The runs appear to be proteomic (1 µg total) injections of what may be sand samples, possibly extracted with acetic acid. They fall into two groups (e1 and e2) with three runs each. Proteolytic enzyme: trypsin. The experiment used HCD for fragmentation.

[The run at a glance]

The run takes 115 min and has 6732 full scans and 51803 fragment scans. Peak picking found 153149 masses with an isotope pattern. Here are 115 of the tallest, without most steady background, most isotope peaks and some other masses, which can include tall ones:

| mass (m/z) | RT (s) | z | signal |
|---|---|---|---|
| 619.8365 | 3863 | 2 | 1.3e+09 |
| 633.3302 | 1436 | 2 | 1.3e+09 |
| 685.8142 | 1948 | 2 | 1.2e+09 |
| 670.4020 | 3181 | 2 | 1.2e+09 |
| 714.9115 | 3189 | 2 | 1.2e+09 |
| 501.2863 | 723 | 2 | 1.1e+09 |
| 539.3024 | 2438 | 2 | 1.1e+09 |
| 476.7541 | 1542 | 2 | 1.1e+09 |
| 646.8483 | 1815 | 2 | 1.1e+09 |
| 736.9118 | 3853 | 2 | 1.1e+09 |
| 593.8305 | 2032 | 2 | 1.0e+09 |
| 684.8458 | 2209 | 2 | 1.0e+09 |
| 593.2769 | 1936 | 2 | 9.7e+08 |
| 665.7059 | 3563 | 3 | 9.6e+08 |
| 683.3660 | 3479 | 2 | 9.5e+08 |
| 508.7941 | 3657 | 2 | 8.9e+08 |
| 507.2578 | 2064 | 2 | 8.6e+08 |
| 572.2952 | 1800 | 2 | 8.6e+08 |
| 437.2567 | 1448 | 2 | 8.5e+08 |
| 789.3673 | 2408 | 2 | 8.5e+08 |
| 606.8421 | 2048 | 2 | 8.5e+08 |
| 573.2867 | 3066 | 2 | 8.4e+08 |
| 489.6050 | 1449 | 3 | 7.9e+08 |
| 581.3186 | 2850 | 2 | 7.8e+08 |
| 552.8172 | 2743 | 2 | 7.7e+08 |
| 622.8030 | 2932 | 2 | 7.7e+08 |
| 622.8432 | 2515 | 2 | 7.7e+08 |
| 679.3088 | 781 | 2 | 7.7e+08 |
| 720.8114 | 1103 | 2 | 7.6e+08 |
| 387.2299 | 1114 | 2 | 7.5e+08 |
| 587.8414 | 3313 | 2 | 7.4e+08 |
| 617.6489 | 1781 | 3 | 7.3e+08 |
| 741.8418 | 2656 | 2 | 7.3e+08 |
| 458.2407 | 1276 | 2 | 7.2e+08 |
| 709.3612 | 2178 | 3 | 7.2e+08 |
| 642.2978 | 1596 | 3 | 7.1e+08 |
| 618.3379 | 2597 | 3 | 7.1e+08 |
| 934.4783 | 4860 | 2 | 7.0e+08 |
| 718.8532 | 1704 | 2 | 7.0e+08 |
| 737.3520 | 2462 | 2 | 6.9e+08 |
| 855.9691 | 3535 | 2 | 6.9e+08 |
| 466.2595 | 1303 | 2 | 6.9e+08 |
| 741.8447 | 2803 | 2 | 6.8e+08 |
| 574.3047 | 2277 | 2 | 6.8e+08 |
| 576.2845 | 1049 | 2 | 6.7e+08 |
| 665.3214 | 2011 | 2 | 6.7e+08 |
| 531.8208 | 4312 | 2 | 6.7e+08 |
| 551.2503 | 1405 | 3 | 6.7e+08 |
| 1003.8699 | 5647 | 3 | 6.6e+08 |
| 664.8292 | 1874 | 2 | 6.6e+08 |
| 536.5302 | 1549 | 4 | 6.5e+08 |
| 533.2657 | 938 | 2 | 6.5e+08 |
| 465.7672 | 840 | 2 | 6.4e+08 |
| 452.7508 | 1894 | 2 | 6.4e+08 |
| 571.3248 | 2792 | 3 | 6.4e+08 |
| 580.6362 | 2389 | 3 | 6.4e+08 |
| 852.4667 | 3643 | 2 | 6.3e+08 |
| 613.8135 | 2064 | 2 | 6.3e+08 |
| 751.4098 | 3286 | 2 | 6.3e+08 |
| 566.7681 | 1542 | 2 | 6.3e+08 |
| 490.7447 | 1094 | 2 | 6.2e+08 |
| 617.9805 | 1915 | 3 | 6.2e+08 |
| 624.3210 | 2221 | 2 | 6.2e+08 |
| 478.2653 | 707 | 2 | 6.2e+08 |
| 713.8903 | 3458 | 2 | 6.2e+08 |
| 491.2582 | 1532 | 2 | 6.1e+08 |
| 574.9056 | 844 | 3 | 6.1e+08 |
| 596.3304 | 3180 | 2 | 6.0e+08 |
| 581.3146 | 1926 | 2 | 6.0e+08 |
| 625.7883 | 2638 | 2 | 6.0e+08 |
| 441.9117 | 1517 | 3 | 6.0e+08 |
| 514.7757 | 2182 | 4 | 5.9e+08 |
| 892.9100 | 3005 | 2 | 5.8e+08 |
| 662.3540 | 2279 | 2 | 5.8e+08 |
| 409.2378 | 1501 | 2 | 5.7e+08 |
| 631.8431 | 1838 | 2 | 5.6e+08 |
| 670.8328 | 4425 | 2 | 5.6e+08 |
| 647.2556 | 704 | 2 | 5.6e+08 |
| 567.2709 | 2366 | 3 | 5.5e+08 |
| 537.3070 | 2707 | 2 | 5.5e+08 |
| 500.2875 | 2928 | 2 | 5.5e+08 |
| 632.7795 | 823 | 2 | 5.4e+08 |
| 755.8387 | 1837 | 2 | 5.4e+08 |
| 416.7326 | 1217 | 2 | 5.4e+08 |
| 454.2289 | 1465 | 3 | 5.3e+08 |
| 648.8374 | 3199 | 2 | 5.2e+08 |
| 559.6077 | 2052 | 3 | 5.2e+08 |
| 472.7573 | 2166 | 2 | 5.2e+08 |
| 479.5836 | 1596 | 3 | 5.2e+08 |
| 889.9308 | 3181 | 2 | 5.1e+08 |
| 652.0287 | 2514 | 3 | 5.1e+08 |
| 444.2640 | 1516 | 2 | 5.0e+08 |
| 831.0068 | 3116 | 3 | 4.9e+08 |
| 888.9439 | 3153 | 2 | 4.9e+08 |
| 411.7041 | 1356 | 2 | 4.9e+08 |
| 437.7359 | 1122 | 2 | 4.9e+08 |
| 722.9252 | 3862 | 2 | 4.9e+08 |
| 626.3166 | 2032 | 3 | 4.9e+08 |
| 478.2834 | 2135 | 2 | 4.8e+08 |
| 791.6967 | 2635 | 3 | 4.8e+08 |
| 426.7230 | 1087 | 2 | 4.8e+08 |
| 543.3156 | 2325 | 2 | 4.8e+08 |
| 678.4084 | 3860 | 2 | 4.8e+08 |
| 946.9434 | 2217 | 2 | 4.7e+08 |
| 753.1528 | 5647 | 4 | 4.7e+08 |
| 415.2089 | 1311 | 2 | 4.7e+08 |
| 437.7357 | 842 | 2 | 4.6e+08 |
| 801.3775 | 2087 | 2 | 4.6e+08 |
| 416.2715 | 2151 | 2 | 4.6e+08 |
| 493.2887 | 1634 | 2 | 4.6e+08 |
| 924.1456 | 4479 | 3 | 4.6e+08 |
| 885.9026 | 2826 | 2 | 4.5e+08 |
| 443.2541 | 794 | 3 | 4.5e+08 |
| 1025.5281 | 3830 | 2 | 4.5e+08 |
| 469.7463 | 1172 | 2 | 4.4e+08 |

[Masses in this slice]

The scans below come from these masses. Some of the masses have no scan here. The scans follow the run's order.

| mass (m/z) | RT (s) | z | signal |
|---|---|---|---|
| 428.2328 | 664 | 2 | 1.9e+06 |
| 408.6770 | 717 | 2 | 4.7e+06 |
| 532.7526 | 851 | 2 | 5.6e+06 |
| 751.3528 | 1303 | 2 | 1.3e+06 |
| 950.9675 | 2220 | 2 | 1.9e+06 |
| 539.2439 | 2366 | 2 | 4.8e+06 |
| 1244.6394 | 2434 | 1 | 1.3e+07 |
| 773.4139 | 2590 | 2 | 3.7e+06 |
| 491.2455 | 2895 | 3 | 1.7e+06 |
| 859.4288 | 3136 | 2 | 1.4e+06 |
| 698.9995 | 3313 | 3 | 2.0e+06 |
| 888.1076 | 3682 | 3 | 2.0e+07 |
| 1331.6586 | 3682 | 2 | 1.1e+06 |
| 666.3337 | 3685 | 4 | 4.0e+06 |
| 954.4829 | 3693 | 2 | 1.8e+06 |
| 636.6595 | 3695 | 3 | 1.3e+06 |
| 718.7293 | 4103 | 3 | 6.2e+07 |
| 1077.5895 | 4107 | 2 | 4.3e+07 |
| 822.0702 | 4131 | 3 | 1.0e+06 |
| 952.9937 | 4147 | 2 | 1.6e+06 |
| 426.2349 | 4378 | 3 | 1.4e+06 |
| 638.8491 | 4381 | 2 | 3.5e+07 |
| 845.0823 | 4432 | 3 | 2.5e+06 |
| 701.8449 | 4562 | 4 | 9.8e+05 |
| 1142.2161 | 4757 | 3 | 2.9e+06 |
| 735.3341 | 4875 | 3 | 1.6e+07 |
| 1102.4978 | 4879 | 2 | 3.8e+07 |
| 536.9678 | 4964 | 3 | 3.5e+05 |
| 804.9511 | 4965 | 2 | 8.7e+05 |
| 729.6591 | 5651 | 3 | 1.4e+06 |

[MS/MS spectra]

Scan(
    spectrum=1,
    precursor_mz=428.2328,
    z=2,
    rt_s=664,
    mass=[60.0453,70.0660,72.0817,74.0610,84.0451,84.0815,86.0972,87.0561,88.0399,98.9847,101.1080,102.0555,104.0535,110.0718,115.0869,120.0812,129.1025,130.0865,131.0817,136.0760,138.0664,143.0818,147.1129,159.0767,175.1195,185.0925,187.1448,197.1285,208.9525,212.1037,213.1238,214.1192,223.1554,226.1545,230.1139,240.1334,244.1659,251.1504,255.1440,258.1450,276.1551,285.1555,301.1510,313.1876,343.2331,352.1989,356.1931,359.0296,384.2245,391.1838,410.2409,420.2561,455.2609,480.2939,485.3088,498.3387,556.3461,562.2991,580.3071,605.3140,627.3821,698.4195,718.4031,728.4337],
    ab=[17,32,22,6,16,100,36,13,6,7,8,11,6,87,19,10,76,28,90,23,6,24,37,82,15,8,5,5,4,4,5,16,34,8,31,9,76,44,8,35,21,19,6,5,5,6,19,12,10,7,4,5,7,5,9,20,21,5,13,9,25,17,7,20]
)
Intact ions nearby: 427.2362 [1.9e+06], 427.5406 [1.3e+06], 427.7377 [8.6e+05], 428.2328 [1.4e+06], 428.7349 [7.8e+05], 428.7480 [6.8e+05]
Labelled peaks:
ion	m/z
y1 +K	147.1129
y2 +E	276.1551
y3 +D	391.1838
y5 +TI	605.3140
y6 +L	718.4031
b2 +HL	251.1504
b3 +T	352.1989
b5 +ID	580.3071
y1-H2O	129.1025
y1-NH3	130.0865
y2-H2O	258.1450
b5-H2O	562.2991
a2	223.1554
imm(T)	74.0610
imm(E-H2O)	84.0451
imm(K-NH3)	84.0815
imm(L/I)	86.0972
imm(D)	88.0399
imm(K)	101.1080
imm(E)	102.0555
imm(H)	110.0718
Candidates:
* HLTIDEK (confidence 0.99)

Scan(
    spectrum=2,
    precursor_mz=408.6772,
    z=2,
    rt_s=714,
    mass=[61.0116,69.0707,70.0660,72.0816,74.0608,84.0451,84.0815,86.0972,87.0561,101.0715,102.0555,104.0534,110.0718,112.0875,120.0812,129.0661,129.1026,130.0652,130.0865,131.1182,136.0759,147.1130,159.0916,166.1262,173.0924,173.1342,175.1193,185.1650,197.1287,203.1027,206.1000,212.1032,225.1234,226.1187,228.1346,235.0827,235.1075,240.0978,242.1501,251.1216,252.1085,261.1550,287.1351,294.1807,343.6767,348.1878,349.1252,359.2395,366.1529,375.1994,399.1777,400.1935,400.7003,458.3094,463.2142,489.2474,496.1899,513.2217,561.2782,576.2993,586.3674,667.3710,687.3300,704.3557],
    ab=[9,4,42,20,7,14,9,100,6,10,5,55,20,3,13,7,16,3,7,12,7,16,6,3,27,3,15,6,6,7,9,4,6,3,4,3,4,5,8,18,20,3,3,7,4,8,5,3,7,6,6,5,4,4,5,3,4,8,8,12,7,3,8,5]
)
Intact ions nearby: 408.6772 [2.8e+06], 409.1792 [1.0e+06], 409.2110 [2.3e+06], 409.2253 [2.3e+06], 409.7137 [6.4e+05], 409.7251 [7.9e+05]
Labelled peaks: -
Candidates: unidentified

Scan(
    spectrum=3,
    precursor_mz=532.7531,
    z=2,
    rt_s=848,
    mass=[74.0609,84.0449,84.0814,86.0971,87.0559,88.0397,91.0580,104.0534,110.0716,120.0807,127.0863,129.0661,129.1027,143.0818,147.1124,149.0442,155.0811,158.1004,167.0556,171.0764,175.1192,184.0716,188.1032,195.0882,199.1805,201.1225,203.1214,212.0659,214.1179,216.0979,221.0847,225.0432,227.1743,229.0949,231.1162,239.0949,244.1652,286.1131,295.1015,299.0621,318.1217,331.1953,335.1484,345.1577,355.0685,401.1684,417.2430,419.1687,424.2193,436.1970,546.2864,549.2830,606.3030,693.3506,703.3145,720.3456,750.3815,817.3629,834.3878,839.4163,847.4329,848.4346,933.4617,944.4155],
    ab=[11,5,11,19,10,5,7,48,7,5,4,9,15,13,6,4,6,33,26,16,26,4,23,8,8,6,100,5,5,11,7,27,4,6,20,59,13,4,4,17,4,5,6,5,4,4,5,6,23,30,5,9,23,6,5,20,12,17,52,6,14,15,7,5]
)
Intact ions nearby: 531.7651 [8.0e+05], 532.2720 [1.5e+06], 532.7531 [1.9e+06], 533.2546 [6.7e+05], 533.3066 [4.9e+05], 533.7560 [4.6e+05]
Labelled peaks:
ion	m/z
y1 +R	175.1192
y2 +C[Carbamidomethyl]	335.1484
y3 +T	436.1970
y4 +I	549.2830
y5 +G	606.3030
y6 +N	720.3456
y7 +N	834.3878
y8 +V	933.4617
b2 +MV	231.1162
b3 +N	345.1577
y2-NH3	318.1217
y3-NH3	419.1687
y6-NH3	703.3145
y7-NH3	817.3629
a2	203.1214
int(VN)	214.1179
int(NN)	229.0949
int(NNG)	286.1131
imm(T)	74.0609
imm(L/I)	86.0971
imm(N)	87.0559
imm(M)	104.0534
Candidates:
* MVNNGITC[Carbamidomethyl]R (confidence 0.99)

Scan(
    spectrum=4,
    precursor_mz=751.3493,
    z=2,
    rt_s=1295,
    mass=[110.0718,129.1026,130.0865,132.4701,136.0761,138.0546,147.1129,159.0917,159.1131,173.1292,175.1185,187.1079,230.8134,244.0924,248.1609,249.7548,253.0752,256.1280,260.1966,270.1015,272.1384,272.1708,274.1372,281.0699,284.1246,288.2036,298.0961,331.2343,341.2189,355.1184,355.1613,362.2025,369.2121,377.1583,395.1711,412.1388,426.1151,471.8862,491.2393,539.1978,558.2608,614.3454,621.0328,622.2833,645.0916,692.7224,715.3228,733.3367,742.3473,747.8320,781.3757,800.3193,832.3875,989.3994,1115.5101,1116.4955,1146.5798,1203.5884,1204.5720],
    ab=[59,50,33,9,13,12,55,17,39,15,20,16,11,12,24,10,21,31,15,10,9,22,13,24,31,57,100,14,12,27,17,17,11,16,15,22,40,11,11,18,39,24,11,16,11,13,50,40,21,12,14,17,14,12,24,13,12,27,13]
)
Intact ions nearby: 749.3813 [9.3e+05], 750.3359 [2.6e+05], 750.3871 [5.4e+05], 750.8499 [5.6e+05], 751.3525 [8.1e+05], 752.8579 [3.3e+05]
Labelled peaks:
ion	m/z
y1 +K	147.1129
y2 +I	260.1966
y3 +A	331.2343
y6 +PAD	614.3454
y12	1146.5798
y13 +G	1203.5884
b2 +C[Carbamidomethyl]H	298.0961
b3 +G	355.1184
b4 +G	412.1388
b8	800.3193
y1-H2O	129.1026
y1-NH3	130.0865
a2	270.1015
int(ASP)	256.1280
int(PAD)	284.1246
int(PADA)	355.1613
imm(H)	110.0718
imm(Y)	136.0761
Candidates:
* C[Carbamidomethyl]HGGPGYASPADAIK selected as M+1 (confidence 0.99)

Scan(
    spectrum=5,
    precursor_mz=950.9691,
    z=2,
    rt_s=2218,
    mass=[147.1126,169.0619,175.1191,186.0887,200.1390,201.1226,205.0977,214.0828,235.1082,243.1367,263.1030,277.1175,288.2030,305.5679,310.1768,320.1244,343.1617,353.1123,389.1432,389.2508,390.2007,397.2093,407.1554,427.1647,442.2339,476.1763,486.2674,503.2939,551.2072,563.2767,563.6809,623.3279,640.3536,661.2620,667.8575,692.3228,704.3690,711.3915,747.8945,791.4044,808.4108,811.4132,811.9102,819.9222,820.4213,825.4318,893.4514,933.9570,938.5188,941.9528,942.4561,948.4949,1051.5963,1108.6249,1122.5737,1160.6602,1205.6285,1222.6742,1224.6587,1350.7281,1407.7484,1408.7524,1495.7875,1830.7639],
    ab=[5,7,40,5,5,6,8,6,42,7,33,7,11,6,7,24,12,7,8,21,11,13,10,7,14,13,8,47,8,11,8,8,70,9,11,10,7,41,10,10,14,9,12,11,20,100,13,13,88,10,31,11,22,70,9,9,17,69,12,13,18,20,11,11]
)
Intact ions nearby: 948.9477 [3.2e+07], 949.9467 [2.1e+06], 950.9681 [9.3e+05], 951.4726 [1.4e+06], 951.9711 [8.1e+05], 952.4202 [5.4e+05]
Labelled peaks:
ion	m/z
y1 +R	175.1191
y2 +L	288.2030
y3 +T	389.2508
y4 +N	503.2939
y5 +H	640.3536
y6 +A	711.3915
y7 +N	825.4318
y8 +I	938.5188
y9 +I	1051.5963
y10 +G	1108.6249
y11 +N	1222.6742
y12 +Q	1350.7281
y13 +G	1407.7484
y13++	704.3690
y14++ +S	747.8945
y15++ +S	791.4044
y16++ +G	819.9222
y17++ +F	893.4514
b2 +DF	263.1030
b3 +G	320.1244
b4 +S	407.1554
b6 +SG	551.2072
y4-NH3	486.2674
y5-NH3	623.3279
y7-NH3	808.4108
y11-NH3	1205.6285
y16-NH3++	811.4132
b4-H2O	389.1432
b5-H2O	476.1763
b7-H2O	661.2620
a2	235.1082
parent-H2O++	941.9528
parent-NH3++	942.4561
int(GQ)	186.0887
int(FG)	205.0977
y16-NH3++ isotope	811.9102
y16++ isotope	820.4213
y13 isotope	1408.7524
Candidates:
* DFGSSGQNGIINAHNTLR (confidence 0.99)

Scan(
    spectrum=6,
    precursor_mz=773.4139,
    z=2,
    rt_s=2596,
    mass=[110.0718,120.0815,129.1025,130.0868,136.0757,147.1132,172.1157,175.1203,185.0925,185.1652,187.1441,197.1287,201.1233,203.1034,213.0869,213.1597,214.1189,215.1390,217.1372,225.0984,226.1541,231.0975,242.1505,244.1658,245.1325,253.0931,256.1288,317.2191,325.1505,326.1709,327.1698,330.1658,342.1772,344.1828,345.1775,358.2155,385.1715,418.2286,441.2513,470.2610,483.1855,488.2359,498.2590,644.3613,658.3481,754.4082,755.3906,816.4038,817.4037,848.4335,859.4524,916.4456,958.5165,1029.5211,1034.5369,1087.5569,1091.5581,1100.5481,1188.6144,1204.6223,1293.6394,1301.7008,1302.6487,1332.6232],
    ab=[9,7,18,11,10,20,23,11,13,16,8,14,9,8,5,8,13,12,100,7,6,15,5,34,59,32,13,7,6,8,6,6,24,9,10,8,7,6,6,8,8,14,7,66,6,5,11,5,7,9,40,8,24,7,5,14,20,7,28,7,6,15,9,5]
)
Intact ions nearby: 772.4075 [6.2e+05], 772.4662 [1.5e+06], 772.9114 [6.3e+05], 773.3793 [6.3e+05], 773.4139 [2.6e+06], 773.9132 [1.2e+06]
Labelled peaks:
ion	m/z
y1 +K	147.1132
y3 +GI	317.2191
y6 +PTE	644.3613
y8 +SQ	859.4524
y9 +V	958.5165
y10 +E	1087.5569
y11 +T	1188.6144
y12 +L	1301.7008
b2 +MI	245.1325
b3 +L	358.2155
y1-H2O	129.1025
y1-NH3	130.0868
y7-H2O	754.4082
y7-NH3	755.3906
b4-H2O	441.2513
a2	217.1372
int(LT-CO)	187.1441
int(LT-H2O)	197.1287
int(TE-CO)	203.1034
int(TE-H2O)	213.0869
int(LT)	215.1390
int(TE)	231.0975
int(LTE-H2O)	326.1709
int(TEV)	330.1658
int(LTE)	344.1828
int(PTEG)	385.1715
int(PTEGI)	498.2590
Candidates:
* MILTEVSQPTEGIK (confidence 0.99)

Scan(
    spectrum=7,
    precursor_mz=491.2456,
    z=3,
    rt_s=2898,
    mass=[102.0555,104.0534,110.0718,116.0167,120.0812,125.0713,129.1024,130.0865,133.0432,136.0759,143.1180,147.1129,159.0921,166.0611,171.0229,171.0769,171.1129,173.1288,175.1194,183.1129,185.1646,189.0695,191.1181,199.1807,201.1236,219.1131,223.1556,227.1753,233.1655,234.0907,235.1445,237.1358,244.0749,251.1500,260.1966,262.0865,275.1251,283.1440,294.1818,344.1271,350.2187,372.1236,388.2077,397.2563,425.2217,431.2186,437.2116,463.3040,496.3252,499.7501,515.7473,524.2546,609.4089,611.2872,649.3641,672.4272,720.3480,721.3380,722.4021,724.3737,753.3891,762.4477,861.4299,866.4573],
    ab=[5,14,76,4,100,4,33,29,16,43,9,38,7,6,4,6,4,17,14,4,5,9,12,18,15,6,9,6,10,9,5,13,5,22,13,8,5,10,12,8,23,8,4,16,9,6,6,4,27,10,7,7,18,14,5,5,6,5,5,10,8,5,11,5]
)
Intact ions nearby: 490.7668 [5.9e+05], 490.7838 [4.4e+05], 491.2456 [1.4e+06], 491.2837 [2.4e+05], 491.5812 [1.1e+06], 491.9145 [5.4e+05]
Labelled peaks:
ion	m/z
y1 +K	147.1129
y2 +F	294.1818
y3 +M	425.2217
y6 +IAD	724.3737
y8++ +HH	499.7501
b2 +C[Carbamidomethyl]T	262.0865
b5 +VLH	611.2872
b7 +HI	861.4299
b7++	431.2186
b9++ +AD	524.2546
y1-H2O	129.1024
y1-NH3	130.0865
b2-H2O	244.0749
a1	133.0432
a2	234.0907
int(TV-CO)	173.1288
int(TV-H2O)	183.1129
int(TV)	201.1236
int(LH-CO)	223.1556
int(LH)	251.1500
int(HH)	275.1251
int(VLH)	350.2187
int(LHH)	388.2077
int(HIAD)	437.2116
imm(M)	104.0534
imm(H)	110.0718
imm(F)	120.0812
Candidates:
* C[Carbamidomethyl]TVLHHIADMFK (confidence 0.99)

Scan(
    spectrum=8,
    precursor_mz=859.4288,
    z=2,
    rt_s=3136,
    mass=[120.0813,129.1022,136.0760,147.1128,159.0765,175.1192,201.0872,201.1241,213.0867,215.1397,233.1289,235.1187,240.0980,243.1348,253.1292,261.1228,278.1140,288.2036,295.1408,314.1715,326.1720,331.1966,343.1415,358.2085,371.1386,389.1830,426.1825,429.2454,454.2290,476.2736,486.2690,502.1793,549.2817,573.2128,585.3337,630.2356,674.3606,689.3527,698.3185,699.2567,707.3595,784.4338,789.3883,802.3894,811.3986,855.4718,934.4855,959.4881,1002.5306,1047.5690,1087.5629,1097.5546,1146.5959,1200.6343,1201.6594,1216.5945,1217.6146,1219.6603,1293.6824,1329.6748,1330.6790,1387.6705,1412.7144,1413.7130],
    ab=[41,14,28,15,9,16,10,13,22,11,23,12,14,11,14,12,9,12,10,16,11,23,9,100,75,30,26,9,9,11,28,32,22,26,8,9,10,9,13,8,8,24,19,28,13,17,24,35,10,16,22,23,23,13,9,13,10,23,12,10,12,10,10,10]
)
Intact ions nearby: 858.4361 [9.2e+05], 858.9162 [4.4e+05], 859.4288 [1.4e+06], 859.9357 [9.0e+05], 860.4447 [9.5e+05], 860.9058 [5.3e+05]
Labelled peaks:
ion	m/z
y1 +R	175.1192
y6	674.3606
y7 +D	789.3883
y9 +GI	959.4881
y11 +LQ	1200.6343
y13 +PD	1412.7144
b2 +AS	159.0765
imm(F)	120.0813
y13 isotope	1413.7130
Candidates:
* ASFPDLQGIDVQGNTR (confidence 0.90)
Another precursor seems to contribute: PYQLEYLLHDDPSK/2 at m/z 859.43, with y1 147.1128, b2 261.1228, y3 331.1966, b3 389.1830, y7 811.3986, y11 1329.6748

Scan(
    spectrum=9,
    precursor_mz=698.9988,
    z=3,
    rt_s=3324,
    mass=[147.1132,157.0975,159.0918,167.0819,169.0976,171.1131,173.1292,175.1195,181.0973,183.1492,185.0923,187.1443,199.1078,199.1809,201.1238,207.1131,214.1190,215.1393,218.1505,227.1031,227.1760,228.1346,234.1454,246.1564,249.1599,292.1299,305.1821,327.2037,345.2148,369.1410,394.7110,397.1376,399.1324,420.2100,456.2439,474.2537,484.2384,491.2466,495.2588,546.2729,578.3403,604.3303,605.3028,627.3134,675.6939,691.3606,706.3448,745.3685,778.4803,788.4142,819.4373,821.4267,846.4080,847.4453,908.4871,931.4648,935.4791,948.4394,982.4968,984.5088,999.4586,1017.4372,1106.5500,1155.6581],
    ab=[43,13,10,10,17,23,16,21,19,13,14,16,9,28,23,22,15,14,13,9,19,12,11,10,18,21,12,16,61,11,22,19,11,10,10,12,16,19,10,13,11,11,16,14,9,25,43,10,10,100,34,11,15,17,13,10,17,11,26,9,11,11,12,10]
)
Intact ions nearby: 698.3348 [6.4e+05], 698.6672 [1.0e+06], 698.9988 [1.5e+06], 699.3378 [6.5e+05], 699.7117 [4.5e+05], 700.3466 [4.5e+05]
Labelled peaks:
ion	m/z
y1 +K	147.1132
y2 +S	234.1454
y3 +A	305.1821
y4 +D	420.2100
y5 +A	491.2466
y6 +L	604.3303
y7 +S	691.3606
y8 +P	788.4142
y8++	394.7110
y9 +F	935.4791
b3 +AAA	214.1190
b7	627.3134
b11	1017.4372
b6-NH3	495.2588
int(PSLAD)	484.2384
Candidates:
* AAAANLDMGSDAAFPSLADASK selected as M+1 (confidence 0.99)

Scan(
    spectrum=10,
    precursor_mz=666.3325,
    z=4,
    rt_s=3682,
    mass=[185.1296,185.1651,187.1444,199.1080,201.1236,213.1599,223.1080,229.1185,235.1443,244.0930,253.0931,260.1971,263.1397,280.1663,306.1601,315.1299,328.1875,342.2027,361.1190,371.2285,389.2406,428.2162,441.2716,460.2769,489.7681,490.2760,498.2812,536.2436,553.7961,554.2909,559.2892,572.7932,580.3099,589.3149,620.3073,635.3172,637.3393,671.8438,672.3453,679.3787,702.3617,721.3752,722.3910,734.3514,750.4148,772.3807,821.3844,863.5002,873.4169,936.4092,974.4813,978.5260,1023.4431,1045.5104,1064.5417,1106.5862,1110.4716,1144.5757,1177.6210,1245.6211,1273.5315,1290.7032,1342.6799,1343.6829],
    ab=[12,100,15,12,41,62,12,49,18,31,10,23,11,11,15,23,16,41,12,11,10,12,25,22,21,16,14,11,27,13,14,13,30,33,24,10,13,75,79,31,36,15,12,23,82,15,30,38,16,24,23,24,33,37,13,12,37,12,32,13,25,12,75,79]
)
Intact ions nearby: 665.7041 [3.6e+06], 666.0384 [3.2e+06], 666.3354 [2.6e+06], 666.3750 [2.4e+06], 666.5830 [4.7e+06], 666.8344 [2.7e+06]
Labelled peaks:
ion	m/z
y2 +LK	260.1971
y3 +E	389.2406
y4 +A	460.2769
y5 +C[Carbamidomethyl]	620.3073
y6 +N	734.3514
y7 +S	821.3844
y8 +D	936.4092
y9 +S	1023.4431
y10 +S	1110.4716
y11 +Y	1273.5315
b5	580.3099
b6 +V	679.3787
b7 +A	750.4148
b8 +I	863.5002
b9 +D	978.5260
b9++	489.7681
b10 +Q	1106.5862
b10++	553.7961
b11 +A	1177.6210
b11++	589.3149
b12 +L	1290.7032
y3-H2O	371.2285
b12-NH3++	637.3393
a2	187.1444
int(DQA)	315.1299
int(C[Carbamidomethyl]AE)	361.1190
int(AIDQ)	428.2162
Candidates:
* LTLHDVAIDQALVYSSDSNC[Carbamidomethyl]AELK (confidence 0.99)
Another precursor seems to contribute: LVLDIVPTVATTHVTEMR/3 at m/z 665.70, with b2 213.1599, y2 306.1601, b4 441.2716, y5 635.3172, y6 772.3807, y9 1045.5104, y10 1144.5757, y11 1245.6211, y12 1342.6799

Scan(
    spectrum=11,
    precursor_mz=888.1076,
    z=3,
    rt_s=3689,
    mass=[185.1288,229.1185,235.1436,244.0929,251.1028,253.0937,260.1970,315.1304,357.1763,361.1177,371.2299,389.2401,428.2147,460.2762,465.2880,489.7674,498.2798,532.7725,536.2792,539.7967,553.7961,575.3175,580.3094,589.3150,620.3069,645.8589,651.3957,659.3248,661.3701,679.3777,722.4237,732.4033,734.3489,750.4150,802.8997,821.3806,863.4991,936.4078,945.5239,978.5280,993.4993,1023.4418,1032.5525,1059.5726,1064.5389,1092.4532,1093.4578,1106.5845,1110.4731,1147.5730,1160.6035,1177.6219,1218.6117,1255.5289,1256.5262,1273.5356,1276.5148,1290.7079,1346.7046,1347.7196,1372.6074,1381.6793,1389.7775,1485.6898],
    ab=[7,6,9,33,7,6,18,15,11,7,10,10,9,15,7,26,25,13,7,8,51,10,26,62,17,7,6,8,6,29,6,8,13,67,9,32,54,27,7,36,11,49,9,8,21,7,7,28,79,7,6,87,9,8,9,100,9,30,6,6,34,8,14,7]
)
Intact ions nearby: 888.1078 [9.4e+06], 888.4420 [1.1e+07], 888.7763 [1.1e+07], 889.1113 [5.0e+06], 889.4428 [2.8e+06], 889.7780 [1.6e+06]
Same neutral mass as scan 10, in a different charge state and at about the same time. The peaks in common include that scan's y4, y5, y6, y7, y8, y9, y10 and y11.
Labelled peaks:
ion	m/z
y2 +LK	260.1970
y3 +E	389.2401
y4 +A	460.2762
y5 +C[Carbamidomethyl]	620.3069
y6 +N	734.3489
y7 +S	821.3806
y8 +D	936.4078
y9 +S	1023.4418
y10 +S	1110.4731
y11 +Y	1273.5356
y12 +V	1372.6074
y13 +L	1485.6898
b5	580.3094
b6 +V	679.3777
b7 +A	750.4150
b8 +I	863.4991
b9 +D	978.5280
b9++	489.7674
b10 +Q	1106.5845
b10++	553.7961
b11 +A	1177.6219
b11++	589.3150
b12 +L	1290.7079
b12++	645.8589
b13 +V	1389.7775
y3-H2O	371.2299
y10-H2O	1092.4532
y11-H2O	1255.5289
b6-H2O	661.3701
b7-H2O	732.4033
b11-NH3	1160.6035
a7	722.4237
int(AI)	185.1288
int(ID)	229.1185
int(DQ)	244.0929
int(YS)	251.1028
int(HD)	253.0937
int(DQA)	315.1304
int(IDQ)	357.1763
int(C[Carbamidomethyl]AE)	361.1177
int(AIDQ)	428.2147
y10-H2O isotope	1093.4578
y11-H2O isotope	1256.5262
Candidates:
* LTLHDVAIDQALVYSSDSNC[Carbamidomethyl]AELK (confidence 0.99)

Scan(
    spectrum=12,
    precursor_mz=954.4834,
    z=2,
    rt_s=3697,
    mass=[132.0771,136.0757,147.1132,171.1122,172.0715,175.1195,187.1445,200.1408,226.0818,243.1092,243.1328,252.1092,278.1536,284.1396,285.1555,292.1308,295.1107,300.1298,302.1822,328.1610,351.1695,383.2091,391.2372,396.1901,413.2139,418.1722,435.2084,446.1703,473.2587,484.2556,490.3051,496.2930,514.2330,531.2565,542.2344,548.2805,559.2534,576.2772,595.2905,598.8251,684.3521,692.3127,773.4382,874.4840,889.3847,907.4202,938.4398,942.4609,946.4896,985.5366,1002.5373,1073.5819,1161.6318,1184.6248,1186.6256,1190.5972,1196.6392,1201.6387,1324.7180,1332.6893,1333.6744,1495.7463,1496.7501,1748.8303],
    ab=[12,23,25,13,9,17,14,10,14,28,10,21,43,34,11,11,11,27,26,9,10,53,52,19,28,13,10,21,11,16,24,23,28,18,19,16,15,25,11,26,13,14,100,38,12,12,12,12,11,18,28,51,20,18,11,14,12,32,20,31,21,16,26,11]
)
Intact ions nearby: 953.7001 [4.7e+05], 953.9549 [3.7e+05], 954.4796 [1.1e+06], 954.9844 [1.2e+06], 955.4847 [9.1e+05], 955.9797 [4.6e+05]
Labelled peaks:
ion	m/z
y1 +K	147.1132
y2 +M	278.1536
y3 +L	391.2372
y4 +V	490.3051
y6 +PW	773.4382
y7 +T	874.4840
y8 +Q	1002.5373
y9 +A	1073.5819
y10 +Q	1201.6387
y11 +M	1332.6893
y12 +Y	1495.7463
b2 +LG	171.1122
b3 +N	285.1555
b4 +Q	413.2139
b5 +Y	576.2772
b4-NH3	396.1901
b5-NH3	559.2534
b8-NH3	889.3847
a5	548.2805
int(GN)	172.0715
int(NQ)	243.1092
int(PW)	284.1396
int(QY)	292.1308
int(YM)	295.1107
int(GNQ)	300.1298
int(QAQ)	328.1610
int(PWV)	383.2091
int(TPWV)	484.2556
int(PWVL)	496.2930
imm(Y)	136.0757
y12 isotope	1496.7501
Candidates:
* LGNQYMQAQTPWVLMK (confidence 0.99)

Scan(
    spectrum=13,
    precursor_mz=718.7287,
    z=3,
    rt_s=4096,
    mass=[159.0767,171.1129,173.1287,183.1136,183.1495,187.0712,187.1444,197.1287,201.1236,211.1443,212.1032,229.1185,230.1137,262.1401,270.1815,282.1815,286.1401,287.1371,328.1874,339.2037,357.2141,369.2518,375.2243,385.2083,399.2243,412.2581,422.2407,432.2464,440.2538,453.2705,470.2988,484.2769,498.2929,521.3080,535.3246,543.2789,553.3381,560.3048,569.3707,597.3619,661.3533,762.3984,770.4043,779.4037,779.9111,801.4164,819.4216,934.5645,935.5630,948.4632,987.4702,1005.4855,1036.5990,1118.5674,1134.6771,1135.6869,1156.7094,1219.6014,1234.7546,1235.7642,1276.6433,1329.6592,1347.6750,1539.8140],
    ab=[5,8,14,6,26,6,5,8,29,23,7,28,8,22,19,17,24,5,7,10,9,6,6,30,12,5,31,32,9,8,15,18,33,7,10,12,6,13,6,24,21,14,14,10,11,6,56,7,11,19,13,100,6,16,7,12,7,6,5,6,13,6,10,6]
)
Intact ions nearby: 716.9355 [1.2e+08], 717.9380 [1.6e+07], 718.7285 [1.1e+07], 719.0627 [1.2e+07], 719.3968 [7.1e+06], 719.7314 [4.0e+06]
Labelled peaks:
ion	m/z
y2 +DK	262.1401
y3 +L	375.2243
y4 +G	432.2464
y5 +Q	560.3048
y6 +T	661.3533
y7 +T	762.3984
y8 +G	819.4216
y9 +E	948.4632
y10 +G	1005.4855
y11 +I	1118.5674
y13 +GT	1276.6433
y14 +A	1347.6750
y16++ +PL	779.4037
b2 +LD	229.1185
b4 +LG	399.2243
b5 +V	498.2929
b6 +V	597.3619
b10	935.5630
b11 +T	1036.5990
y3-H2O	357.2141
y5-NH3	543.2789
y8-H2O	801.4164
y10-H2O	987.4702
y14-H2O	1329.6592
y16-H2O	1539.8140
y16-H2O++	770.4043
a2	201.1236
a5	470.2988
a6	569.3707
int(GT)	159.0767
int(LG)	171.1129
int(PL-CO)	183.1495
int(GE)	187.0712
int(VP)	197.1287
int(PL)	211.1443
int(TQ-H2O)	212.1032
int(TQ)	230.1137
int(LGV)	270.1815
int(PLA)	282.1815
int(DLG)	286.1401
int(TQG)	287.1371
int(PLAG)	339.2037
int(LGVV)	369.2518
int(DLGV)	385.2083
int(PLAGT)	440.2538
int(PLAGTI)	553.3381
y16++ isotope	779.9111
Candidates:
* LDLGVVPLAGTIGEGTTQGLDK (confidence 0.99)

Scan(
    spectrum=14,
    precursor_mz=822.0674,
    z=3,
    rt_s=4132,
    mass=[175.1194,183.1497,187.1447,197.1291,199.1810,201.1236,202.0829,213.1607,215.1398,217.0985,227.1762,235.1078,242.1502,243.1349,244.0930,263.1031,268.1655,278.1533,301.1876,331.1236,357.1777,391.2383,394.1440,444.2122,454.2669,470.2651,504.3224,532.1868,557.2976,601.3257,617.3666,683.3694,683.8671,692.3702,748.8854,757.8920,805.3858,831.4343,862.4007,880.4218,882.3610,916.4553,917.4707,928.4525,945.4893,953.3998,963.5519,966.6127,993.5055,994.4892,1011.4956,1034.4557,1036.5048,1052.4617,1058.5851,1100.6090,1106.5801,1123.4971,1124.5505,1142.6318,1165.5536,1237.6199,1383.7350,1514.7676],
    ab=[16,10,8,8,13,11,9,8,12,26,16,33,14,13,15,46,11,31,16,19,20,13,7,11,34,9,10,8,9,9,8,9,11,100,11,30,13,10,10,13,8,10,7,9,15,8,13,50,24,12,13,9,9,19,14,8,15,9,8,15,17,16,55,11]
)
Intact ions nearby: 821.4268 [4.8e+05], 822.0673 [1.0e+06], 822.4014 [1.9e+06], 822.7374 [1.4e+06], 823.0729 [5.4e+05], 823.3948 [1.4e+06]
Labelled peaks:
ion	m/z
y2 +MK	278.1533
y3 +L	391.2383
y4 +L	504.3224
y9	963.5519
y10 +H	1100.6090
y13 +PGE	1383.7350
y13++	692.3702
y14 +M	1514.7676
y14++	757.8920
b2 +FD	263.1031
b3 +M	394.1440
y13-H2O++	683.3694
y14-H2O++	748.8854
a2	235.1078
int(SNE)	331.1236
int(NEL)	357.1777
int(SNEL)	444.2122
int(NELL)	470.2651
y13-H2O++ isotope	683.8671
Candidates:
* FDMSNELLMPGEHTSATVLLMK (confidence 0.90)

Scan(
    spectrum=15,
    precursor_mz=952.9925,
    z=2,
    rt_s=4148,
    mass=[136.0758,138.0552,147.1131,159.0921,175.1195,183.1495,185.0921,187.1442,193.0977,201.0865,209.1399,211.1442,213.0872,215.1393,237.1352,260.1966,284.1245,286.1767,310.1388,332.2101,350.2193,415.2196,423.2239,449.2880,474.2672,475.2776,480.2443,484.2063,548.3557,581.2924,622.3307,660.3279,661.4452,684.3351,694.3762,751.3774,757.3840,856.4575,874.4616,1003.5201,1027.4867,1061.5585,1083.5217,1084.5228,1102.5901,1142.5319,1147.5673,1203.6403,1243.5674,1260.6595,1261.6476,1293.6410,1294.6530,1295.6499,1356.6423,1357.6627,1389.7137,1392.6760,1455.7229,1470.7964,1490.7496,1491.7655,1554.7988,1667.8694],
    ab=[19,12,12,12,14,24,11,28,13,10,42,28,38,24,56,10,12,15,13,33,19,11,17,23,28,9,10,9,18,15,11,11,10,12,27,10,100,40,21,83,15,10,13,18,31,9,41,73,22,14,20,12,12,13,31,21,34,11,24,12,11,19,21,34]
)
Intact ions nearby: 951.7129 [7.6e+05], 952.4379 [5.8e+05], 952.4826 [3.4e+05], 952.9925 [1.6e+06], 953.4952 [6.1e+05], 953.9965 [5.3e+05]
Labelled peaks:
ion	m/z
y1 +R	175.1195
y4 +EAV	474.2672
y6 +AD	660.3279
y7 +P	757.3840
y8 +V	856.4575
y9 +F	1003.5201
y10 +V	1102.5901
y11 +T	1203.6403
y12 +W	1389.7137
b2 +TL	215.1393
b3 +A	286.1767
b4 +E	415.2196
b6-H2O	684.3351
a2	187.1442
int(PAD)	284.1245
int(PADEA)	484.2063
imm(W)	159.0921
Candidates:
* TLAETWTVFVPADEAVR (confidence 0.99)
Another precursor seems to contribute: HVLVVLTDMSSYAEALR/2 at m/z 952.51, with b2 237.1352, b3 350.2193, b4 449.2880, b5 548.3557, y9 1027.4867, y11 1243.5674, y12 1356.6423, y13 1455.7229, y15 1667.8694

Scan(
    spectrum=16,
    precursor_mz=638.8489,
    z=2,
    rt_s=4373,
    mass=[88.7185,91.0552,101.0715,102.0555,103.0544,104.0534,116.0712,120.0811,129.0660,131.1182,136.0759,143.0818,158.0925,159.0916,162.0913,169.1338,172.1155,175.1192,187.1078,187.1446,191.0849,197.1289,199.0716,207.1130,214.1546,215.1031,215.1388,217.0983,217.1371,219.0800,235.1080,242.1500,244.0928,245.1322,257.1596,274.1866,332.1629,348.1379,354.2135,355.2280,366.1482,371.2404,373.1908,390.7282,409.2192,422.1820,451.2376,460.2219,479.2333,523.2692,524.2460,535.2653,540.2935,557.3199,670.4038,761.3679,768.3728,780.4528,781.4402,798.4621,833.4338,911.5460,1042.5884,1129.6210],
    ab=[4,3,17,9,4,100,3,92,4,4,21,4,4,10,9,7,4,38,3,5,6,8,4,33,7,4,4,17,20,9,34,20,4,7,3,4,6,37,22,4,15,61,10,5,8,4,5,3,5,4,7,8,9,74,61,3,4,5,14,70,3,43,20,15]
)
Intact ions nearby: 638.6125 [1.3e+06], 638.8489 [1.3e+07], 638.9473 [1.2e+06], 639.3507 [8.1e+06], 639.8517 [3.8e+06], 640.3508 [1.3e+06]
Labelled peaks:
ion	m/z
y1 +R	175.1192
y2 +V	274.1866
y3 +P	371.2404
y4 +W	557.3199
y5 +I	670.4038
y6 +Q	798.4621
y7 +L	911.5460
y8 +M	1042.5884
y9 +S	1129.6210
b2 +FS	235.1080
b3 +M	366.1482
b4 +L	479.2333
y1-NH3	158.0925
y2-NH3	257.1596
y3-NH3	354.2135
y4-NH3	540.2935
y6-NH3	781.4402
b2-H2O	217.0983
b3-H2O	348.1379
a2	207.1130
a4	451.2376
int(PV-CO)	169.1338
int(SM-CO)	191.0849
int(PV)	197.1289
int(LQ-CO)	214.1546
int(ML-CO)	217.1371
int(SM)	219.0800
int(LQ)	242.1500
int(ML)	245.1322
int(SML)	332.1629
int(MLQ)	373.1908
int(SMLQ)	460.2219
imm(Q)	101.0715
imm(M)	104.0534
imm(F)	120.0811
imm(W)	159.0916
Candidates:
* FSMLQIWPVR (confidence 0.99)

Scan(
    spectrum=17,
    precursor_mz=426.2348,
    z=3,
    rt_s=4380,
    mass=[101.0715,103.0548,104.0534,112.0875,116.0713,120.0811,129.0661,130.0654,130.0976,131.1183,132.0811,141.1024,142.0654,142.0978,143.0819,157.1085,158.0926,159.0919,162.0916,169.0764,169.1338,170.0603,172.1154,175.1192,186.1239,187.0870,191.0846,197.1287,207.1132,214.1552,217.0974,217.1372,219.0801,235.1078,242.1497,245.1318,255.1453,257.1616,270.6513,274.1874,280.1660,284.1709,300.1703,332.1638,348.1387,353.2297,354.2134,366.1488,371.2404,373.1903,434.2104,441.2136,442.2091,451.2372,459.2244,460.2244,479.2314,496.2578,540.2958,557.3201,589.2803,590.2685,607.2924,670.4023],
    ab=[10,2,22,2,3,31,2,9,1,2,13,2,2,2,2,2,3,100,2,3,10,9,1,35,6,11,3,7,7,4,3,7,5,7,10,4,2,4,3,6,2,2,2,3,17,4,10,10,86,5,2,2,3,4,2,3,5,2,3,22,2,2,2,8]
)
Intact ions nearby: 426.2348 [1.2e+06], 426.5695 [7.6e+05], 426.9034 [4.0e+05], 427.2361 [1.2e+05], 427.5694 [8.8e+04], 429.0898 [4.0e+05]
Same neutral mass as scan 16, in a different charge state and at about the same time. Shared peaks include scan 16's b2, b3, b4, y1, y2, y3, y4 and y5.
Labelled peaks:
ion	m/z
y1 +R	175.1192
y2 +V	274.1874
y3 +P	371.2404
y3++	186.1239
y4 +W	557.3201
y5 +I	670.4023
b2 +FS	235.1078
b3 +M	366.1488
b4 +L	479.2314
b5 +Q	607.2924
y1-H2O	157.1085
y1-NH3	158.0926
y2-NH3	257.1616
y3-H2O	353.2297
y3-NH3	354.2134
y4-NH3	540.2958
y4-NH3++	270.6513
b2-H2O	217.0974
b3-H2O	348.1387
b5-H2O	589.2803
b5-NH3	590.2685
a2	207.1132
a4	451.2372
int(PV-CO)	169.1338
int(SM-CO)	191.0846
int(PV)	197.1287
int(LQ-CO)	214.1552
int(ML-CO)	217.1372
int(SM)	219.0801
int(LQ)	242.1497
int(ML)	245.1318
int(IW)	300.1703
int(SML)	332.1638
int(MLQ)	373.1903
int(SMLQ)	460.2244
imm(Q)	101.0715
imm(M)	104.0534
imm(R-NH3)	112.0875
imm(F)	120.0811
imm(W)	159.0919
Candidates:
* FSMLQIWPVR (confidence 0.99)

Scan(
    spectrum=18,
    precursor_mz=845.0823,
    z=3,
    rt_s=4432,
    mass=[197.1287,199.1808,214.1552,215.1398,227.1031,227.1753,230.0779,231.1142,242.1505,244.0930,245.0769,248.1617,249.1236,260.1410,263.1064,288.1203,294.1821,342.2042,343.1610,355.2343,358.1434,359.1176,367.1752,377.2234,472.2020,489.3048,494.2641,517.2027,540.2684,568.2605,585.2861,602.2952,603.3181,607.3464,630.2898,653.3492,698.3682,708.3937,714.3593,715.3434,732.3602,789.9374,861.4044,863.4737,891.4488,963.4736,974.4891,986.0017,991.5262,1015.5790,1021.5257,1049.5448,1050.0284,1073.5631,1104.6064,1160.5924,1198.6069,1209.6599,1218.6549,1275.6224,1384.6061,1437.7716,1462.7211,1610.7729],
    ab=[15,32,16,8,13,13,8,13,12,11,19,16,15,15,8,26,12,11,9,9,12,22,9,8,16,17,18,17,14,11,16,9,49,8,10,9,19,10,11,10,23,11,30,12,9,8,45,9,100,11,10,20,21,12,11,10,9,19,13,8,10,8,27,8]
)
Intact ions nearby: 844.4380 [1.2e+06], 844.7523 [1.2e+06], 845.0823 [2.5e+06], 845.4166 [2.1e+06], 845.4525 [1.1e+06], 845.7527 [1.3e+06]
Labelled peaks:
ion	m/z
y3 +MVK	377.2234
y5 +PE	603.3181
y6 +E	732.3602
y7 +E	861.4044
y8 +L	974.4891
y9 +V	1073.5631
y10 +S	1160.5924
y11 +D	1275.6224
b4	517.2027
b5 +I	630.2898
y6-H2O	714.3593
y6-NH3	715.3434
a2	260.1410
a5	602.2952
int(NDI)	343.1610
int(PEM)	358.1434
Candidates:
* TWNDIIAAASTNDSVLEEPEMVK (confidence 0.90)
Another precursor seems to contribute: LIDENLPWTIAEFK/2 at m/z 844.95, with b2 227.1753, y2 294.1821, b3 342.2042, y4 494.2641, b5 585.2861, y5 607.3464, y6 708.3937, y8 991.5262, y9 1104.6064, y10 1218.6549, y12 1462.7211

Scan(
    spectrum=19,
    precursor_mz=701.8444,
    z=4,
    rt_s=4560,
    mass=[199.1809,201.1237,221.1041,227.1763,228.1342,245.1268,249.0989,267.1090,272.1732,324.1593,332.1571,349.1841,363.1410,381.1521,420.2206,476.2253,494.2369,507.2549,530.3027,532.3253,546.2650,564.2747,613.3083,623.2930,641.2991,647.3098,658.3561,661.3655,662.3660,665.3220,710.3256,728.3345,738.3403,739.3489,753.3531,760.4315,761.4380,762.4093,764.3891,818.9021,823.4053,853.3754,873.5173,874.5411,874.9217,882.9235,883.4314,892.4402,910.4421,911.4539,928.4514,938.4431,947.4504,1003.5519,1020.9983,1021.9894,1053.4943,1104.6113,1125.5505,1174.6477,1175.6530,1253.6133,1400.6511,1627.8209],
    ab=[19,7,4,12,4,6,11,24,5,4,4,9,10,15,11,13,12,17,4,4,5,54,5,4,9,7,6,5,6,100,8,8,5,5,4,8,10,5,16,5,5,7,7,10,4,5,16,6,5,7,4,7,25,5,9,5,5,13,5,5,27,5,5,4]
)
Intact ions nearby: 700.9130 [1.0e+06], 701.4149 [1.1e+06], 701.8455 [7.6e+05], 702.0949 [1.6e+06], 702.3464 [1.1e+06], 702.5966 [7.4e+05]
Labelled peaks:
ion	m/z
y3 +SSR	349.1841
y4 +A	420.2206
y5 +S	507.2549
y6 +G	564.2747
y7 +T	665.3220
y8 +V	764.3891
y9 +F	911.4539
y24+++	892.4402
b2 +EH	267.1090
b3 +N	381.1521
b4 +L	494.2369
b5 +F	641.2991
b6 +S	728.3345
b8 +LS	928.4514
b14++	818.9021
b14+++	546.2650
b15++ +E	883.4314
b16++ +Q	947.4504
b17++ +F	1020.9983
y2-NH3	245.1268
y3-NH3	332.1571
y7-H2O	647.3098
y7-H2O++	324.1593
b2-H2O	249.0989
b3-H2O	363.1410
b4-H2O	476.2253
b5-H2O	623.2930
b6-H2O	710.3256
b7-H2O	823.4053
b8-H2O	910.4421
b13-H2O++	753.3531
b15-NH3++	874.9217
b16-H2O++	938.4431
a5	613.3083
int(SL)	201.1237
int(NL)	228.1342
Candidates:
* EHNLFSLSIDTEHLEQFVTGSASSR (confidence 0.99)
Another precursor seems to contribute: LIATEIVEFLPR/2 at m/z 700.91, with b2 227.1763, y2 272.1732, y4 532.3253, y5 661.3655, y6 760.4315, y7 873.5173, y10 1174.6477

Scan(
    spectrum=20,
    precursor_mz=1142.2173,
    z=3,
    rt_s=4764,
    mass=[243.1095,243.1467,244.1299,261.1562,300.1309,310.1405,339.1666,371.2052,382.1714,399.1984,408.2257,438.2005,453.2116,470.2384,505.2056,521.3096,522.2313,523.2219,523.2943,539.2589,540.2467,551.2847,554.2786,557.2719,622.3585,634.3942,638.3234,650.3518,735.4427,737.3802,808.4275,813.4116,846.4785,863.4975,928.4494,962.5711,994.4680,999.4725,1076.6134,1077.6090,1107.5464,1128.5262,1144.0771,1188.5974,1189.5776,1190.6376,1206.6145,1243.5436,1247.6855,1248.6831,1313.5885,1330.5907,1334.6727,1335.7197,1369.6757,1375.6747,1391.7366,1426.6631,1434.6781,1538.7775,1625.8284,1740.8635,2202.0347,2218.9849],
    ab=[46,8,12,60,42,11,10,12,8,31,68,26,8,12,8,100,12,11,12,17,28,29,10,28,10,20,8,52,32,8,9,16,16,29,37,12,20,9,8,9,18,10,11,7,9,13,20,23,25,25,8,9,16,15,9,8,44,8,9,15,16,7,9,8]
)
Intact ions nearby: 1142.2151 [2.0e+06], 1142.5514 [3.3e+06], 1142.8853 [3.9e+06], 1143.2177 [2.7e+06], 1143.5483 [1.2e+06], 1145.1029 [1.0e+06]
Labelled peaks:
ion	m/z
y2 +NK	261.1562
y3 +F	408.2257
y4 +L	521.3096
y5 +I	634.3942
y6 +T	735.4427
y7 +Q	863.4975
y8 +V	962.5711
y9 +N	1076.6134
y11 +GN	1247.6855
y13 +GS	1391.7366
y14 +F	1538.7775
y15 +S	1625.8284
y15++	813.4116
y16 +D	1740.8635
y26++	1434.6781
b2 +NQ	243.1095
b3 +G	300.1309
b4 +V	399.1984
b5 +A	470.2384
b6 +S	557.2719
b10	994.4680
b11 +L	1107.5464
b12 +V	1206.6145
b13 +Y	1369.6757
y2-H2O	243.1467
y2-NH3	244.1299
y7-NH3	846.4785
y20-NH3	2202.0347
b4-NH3	382.1714
b5-NH3	453.2116
b6-H2O	539.2589
b6-NH3	540.2467
b12-H2O	1188.5974
b12-NH3	1189.5776
a4	371.2052
int(PPD)	310.1405
int(PPDQ)	438.2005
int(PPDQL)	551.2847
int(PPDQLV)	650.3518
y9 isotope	1077.6090
y11 isotope	1248.6831
Candidates:
* NQGVASPPDQLVYDAEDSFGSGNNVQTILFNK (confidence 0.99)

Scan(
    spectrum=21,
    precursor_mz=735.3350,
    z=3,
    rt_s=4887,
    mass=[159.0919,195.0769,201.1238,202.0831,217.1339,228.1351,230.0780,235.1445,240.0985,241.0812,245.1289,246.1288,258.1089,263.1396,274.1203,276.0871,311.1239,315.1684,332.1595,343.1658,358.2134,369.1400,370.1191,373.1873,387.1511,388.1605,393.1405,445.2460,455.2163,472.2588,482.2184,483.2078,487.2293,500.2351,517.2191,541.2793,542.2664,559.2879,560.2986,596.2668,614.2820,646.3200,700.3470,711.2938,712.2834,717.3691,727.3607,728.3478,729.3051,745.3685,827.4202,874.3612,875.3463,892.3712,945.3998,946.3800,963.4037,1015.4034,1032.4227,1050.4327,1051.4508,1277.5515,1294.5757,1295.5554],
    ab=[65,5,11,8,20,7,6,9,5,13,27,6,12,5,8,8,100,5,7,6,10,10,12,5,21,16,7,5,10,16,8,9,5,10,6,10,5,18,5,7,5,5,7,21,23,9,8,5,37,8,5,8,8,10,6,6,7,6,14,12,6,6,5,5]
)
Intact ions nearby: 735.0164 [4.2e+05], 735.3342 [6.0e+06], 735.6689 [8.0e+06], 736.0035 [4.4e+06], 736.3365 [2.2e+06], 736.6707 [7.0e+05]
Labelled peaks:
ion	m/z
y2 +YE	311.1239
y4 +WV	596.2668
b2 +QE	258.1089
b3 +E	387.1511
b4 +I	500.2351
b5 +N	614.2820
b6 +D	729.3051
b7 +Y	892.3712
b8 +A	963.4037
b9 +S	1050.4327
b2-H2O	240.0985
b2-NH3	241.0812
b3-H2O	369.1400
b3-NH3	370.1191
b4-H2O	482.2184
b4-NH3	483.2078
b6-H2O	711.2938
b6-NH3	712.2834
b7-H2O	874.3612
b7-NH3	875.3463
b8-H2O	945.3998
b8-NH3	946.3800
b9-H2O	1032.4227
int(NS)	202.0831
int(PF-CO)	217.1339
int(IN)	228.1351
int(ND)	230.0780
int(VY-CO)	235.1445
int(PF)	245.1289
int(VY)	263.1396
int(SW)	274.1203
int(INS)	315.1684
int(SPF)	332.1595
int(PFI)	358.2134
int(SWV)	373.1873
int(NSW)	388.1605
int(NDY)	393.1405
int(SPFI)	445.2460
int(PFIN)	472.2588
int(NSWV)	487.2293
int(PFINS)	559.2879
int(PFINSW)	745.3685
imm(W)	159.0919
Candidates:
* QEEINDYASPFINSWVYE (confidence 0.99)

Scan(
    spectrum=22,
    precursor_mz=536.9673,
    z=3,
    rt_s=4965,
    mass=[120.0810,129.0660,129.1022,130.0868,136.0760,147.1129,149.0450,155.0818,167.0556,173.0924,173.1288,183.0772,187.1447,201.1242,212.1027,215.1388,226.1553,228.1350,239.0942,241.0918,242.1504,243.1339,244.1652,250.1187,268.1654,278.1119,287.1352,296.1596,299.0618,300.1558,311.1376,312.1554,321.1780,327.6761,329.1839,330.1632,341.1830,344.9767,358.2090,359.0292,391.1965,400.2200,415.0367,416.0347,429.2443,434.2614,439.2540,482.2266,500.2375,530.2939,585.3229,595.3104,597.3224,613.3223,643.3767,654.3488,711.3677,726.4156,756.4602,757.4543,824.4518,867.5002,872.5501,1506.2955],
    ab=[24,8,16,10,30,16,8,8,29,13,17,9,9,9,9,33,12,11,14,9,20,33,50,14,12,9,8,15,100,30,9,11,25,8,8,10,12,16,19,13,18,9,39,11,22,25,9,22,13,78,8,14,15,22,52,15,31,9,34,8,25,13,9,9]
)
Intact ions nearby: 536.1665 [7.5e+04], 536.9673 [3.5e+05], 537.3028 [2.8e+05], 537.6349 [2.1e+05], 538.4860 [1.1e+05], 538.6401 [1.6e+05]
Labelled peaks:
ion	m/z
y1 +K	147.1129
y3 +SS	321.1780
y4 +L	434.2614
y5 +Y	597.3224
y6 +N	711.3677
y7 +I	824.4518
b2 +LE	243.1339
b3 +S	330.1632
y1-H2O	129.1022
y1-NH3	130.0868
b3-H2O	312.1554
b6-H2O	654.3488
a2	215.1388
int(SIQ)	329.1839
int(INY)	391.1965
imm(Y)	136.0760
Candidates:
* LESIQTLINYLSSK (confidence 0.99)
Another precursor seems to contribute: EALEGLLQLITANPK/3 at m/z 537.31, with y2 244.1652, y3 358.2090, y4 429.2443, b5 500.2375, y5 530.2939, b6 613.3223, y6 643.3767, y7 756.4602

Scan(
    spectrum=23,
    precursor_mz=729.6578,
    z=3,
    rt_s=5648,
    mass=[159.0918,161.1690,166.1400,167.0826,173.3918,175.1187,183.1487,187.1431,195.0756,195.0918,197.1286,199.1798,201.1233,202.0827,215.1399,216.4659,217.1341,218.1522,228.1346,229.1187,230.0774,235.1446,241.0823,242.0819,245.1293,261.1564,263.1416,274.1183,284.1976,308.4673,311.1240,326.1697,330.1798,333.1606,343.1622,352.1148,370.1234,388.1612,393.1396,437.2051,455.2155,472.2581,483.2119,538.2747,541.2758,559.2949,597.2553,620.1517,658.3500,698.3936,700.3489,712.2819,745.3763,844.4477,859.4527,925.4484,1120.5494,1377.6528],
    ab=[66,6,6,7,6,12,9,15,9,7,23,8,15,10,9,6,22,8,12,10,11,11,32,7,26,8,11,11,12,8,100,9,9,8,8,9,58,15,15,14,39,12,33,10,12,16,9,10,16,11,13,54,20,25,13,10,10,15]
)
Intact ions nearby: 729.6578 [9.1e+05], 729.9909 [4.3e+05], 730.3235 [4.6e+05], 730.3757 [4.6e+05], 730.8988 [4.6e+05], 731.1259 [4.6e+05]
Against scan 21, this peptide measures about 17.03 Da lighter. Recurring here: that scan's y2. Moved by the same mass: scan 21's b2 to 241.0823, b3 to 370.1234, b4 to 483.2119, b5 to 597.2553, b6 to 712.2819.
Labelled peaks:
ion	m/z
y2 +YE	311.1240
b2 +[Gln->pyro-Glu]-QE	241.0823
b3 +E	370.1234
b4 +I	483.2119
b5 +N	597.2553
b6 +D	712.2819
b3-H2O	352.1148
a4	455.2155
int(IND)	343.1622
int(NSW)	388.1612
int(NDY)	393.1396
int(PFIN)	472.2581
imm(W)	159.0918
Candidates:
* [Gln->pyro-Glu]-QEEINDYASPFINSWVYE (confidence 0.90)

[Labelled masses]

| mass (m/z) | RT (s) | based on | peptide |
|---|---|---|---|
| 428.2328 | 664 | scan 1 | HLTIDEK |
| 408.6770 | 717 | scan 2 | no label |
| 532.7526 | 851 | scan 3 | MVNNGITC[Carbamidomethyl]R |
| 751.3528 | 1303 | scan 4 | C[Carbamidomethyl]HGGPGYASPADAIK selected as M+1 |
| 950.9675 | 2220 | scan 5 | DFGSSGQNGIINAHNTLR |
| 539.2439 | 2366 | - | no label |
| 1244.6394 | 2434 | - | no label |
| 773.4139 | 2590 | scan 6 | MILTEVSQPTEGIK |
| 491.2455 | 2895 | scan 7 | C[Carbamidomethyl]TVLHHIADMFK |
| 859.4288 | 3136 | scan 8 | ASFPDLQGIDVQGNTR |
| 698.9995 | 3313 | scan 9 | AAAANLDMGSDAAFPSLADASK selected as M+1 |
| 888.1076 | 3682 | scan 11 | LTLHDVAIDQALVYSSDSNC[Carbamidomethyl]AELK |
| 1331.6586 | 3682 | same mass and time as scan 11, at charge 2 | LTLHDVAIDQALVYSSDSNC[Carbamidomethyl]AELK |
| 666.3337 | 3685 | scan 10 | LTLHDVAIDQALVYSSDSNC[Carbamidomethyl]AELK |
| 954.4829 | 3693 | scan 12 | LGNQYMQAQTPWVLMK |
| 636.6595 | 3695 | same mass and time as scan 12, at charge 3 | LGNQYMQAQTPWVLMK |
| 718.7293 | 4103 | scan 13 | LDLGVVPLAGTIGEGTTQGLDK |
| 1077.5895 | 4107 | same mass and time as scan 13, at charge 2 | LDLGVVPLAGTIGEGTTQGLDK |
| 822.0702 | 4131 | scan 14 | FDMSNELLMPGEHTSATVLLMK |
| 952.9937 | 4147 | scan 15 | TLAETWTVFVPADEAVR |
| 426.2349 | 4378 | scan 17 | FSMLQIWPVR |
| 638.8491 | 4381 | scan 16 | FSMLQIWPVR |
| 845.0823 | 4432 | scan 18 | TWNDIIAAASTNDSVLEEPEMVK |
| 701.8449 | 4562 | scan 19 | EHNLFSLSIDTEHLEQFVTGSASSR |
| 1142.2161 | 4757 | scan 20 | NQGVASPPDQLVYDAEDSFGSGNNVQTILFNK |
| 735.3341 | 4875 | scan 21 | QEEINDYASPFINSWVYE |
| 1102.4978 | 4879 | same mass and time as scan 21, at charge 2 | QEEINDYASPFINSWVYE |
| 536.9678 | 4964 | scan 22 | LESIQTLINYLSSK |
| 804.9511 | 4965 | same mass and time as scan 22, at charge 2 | LESIQTLINYLSSK |
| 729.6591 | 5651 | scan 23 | [Gln->pyro-Glu]-QEEINDYASPFINSWVYE |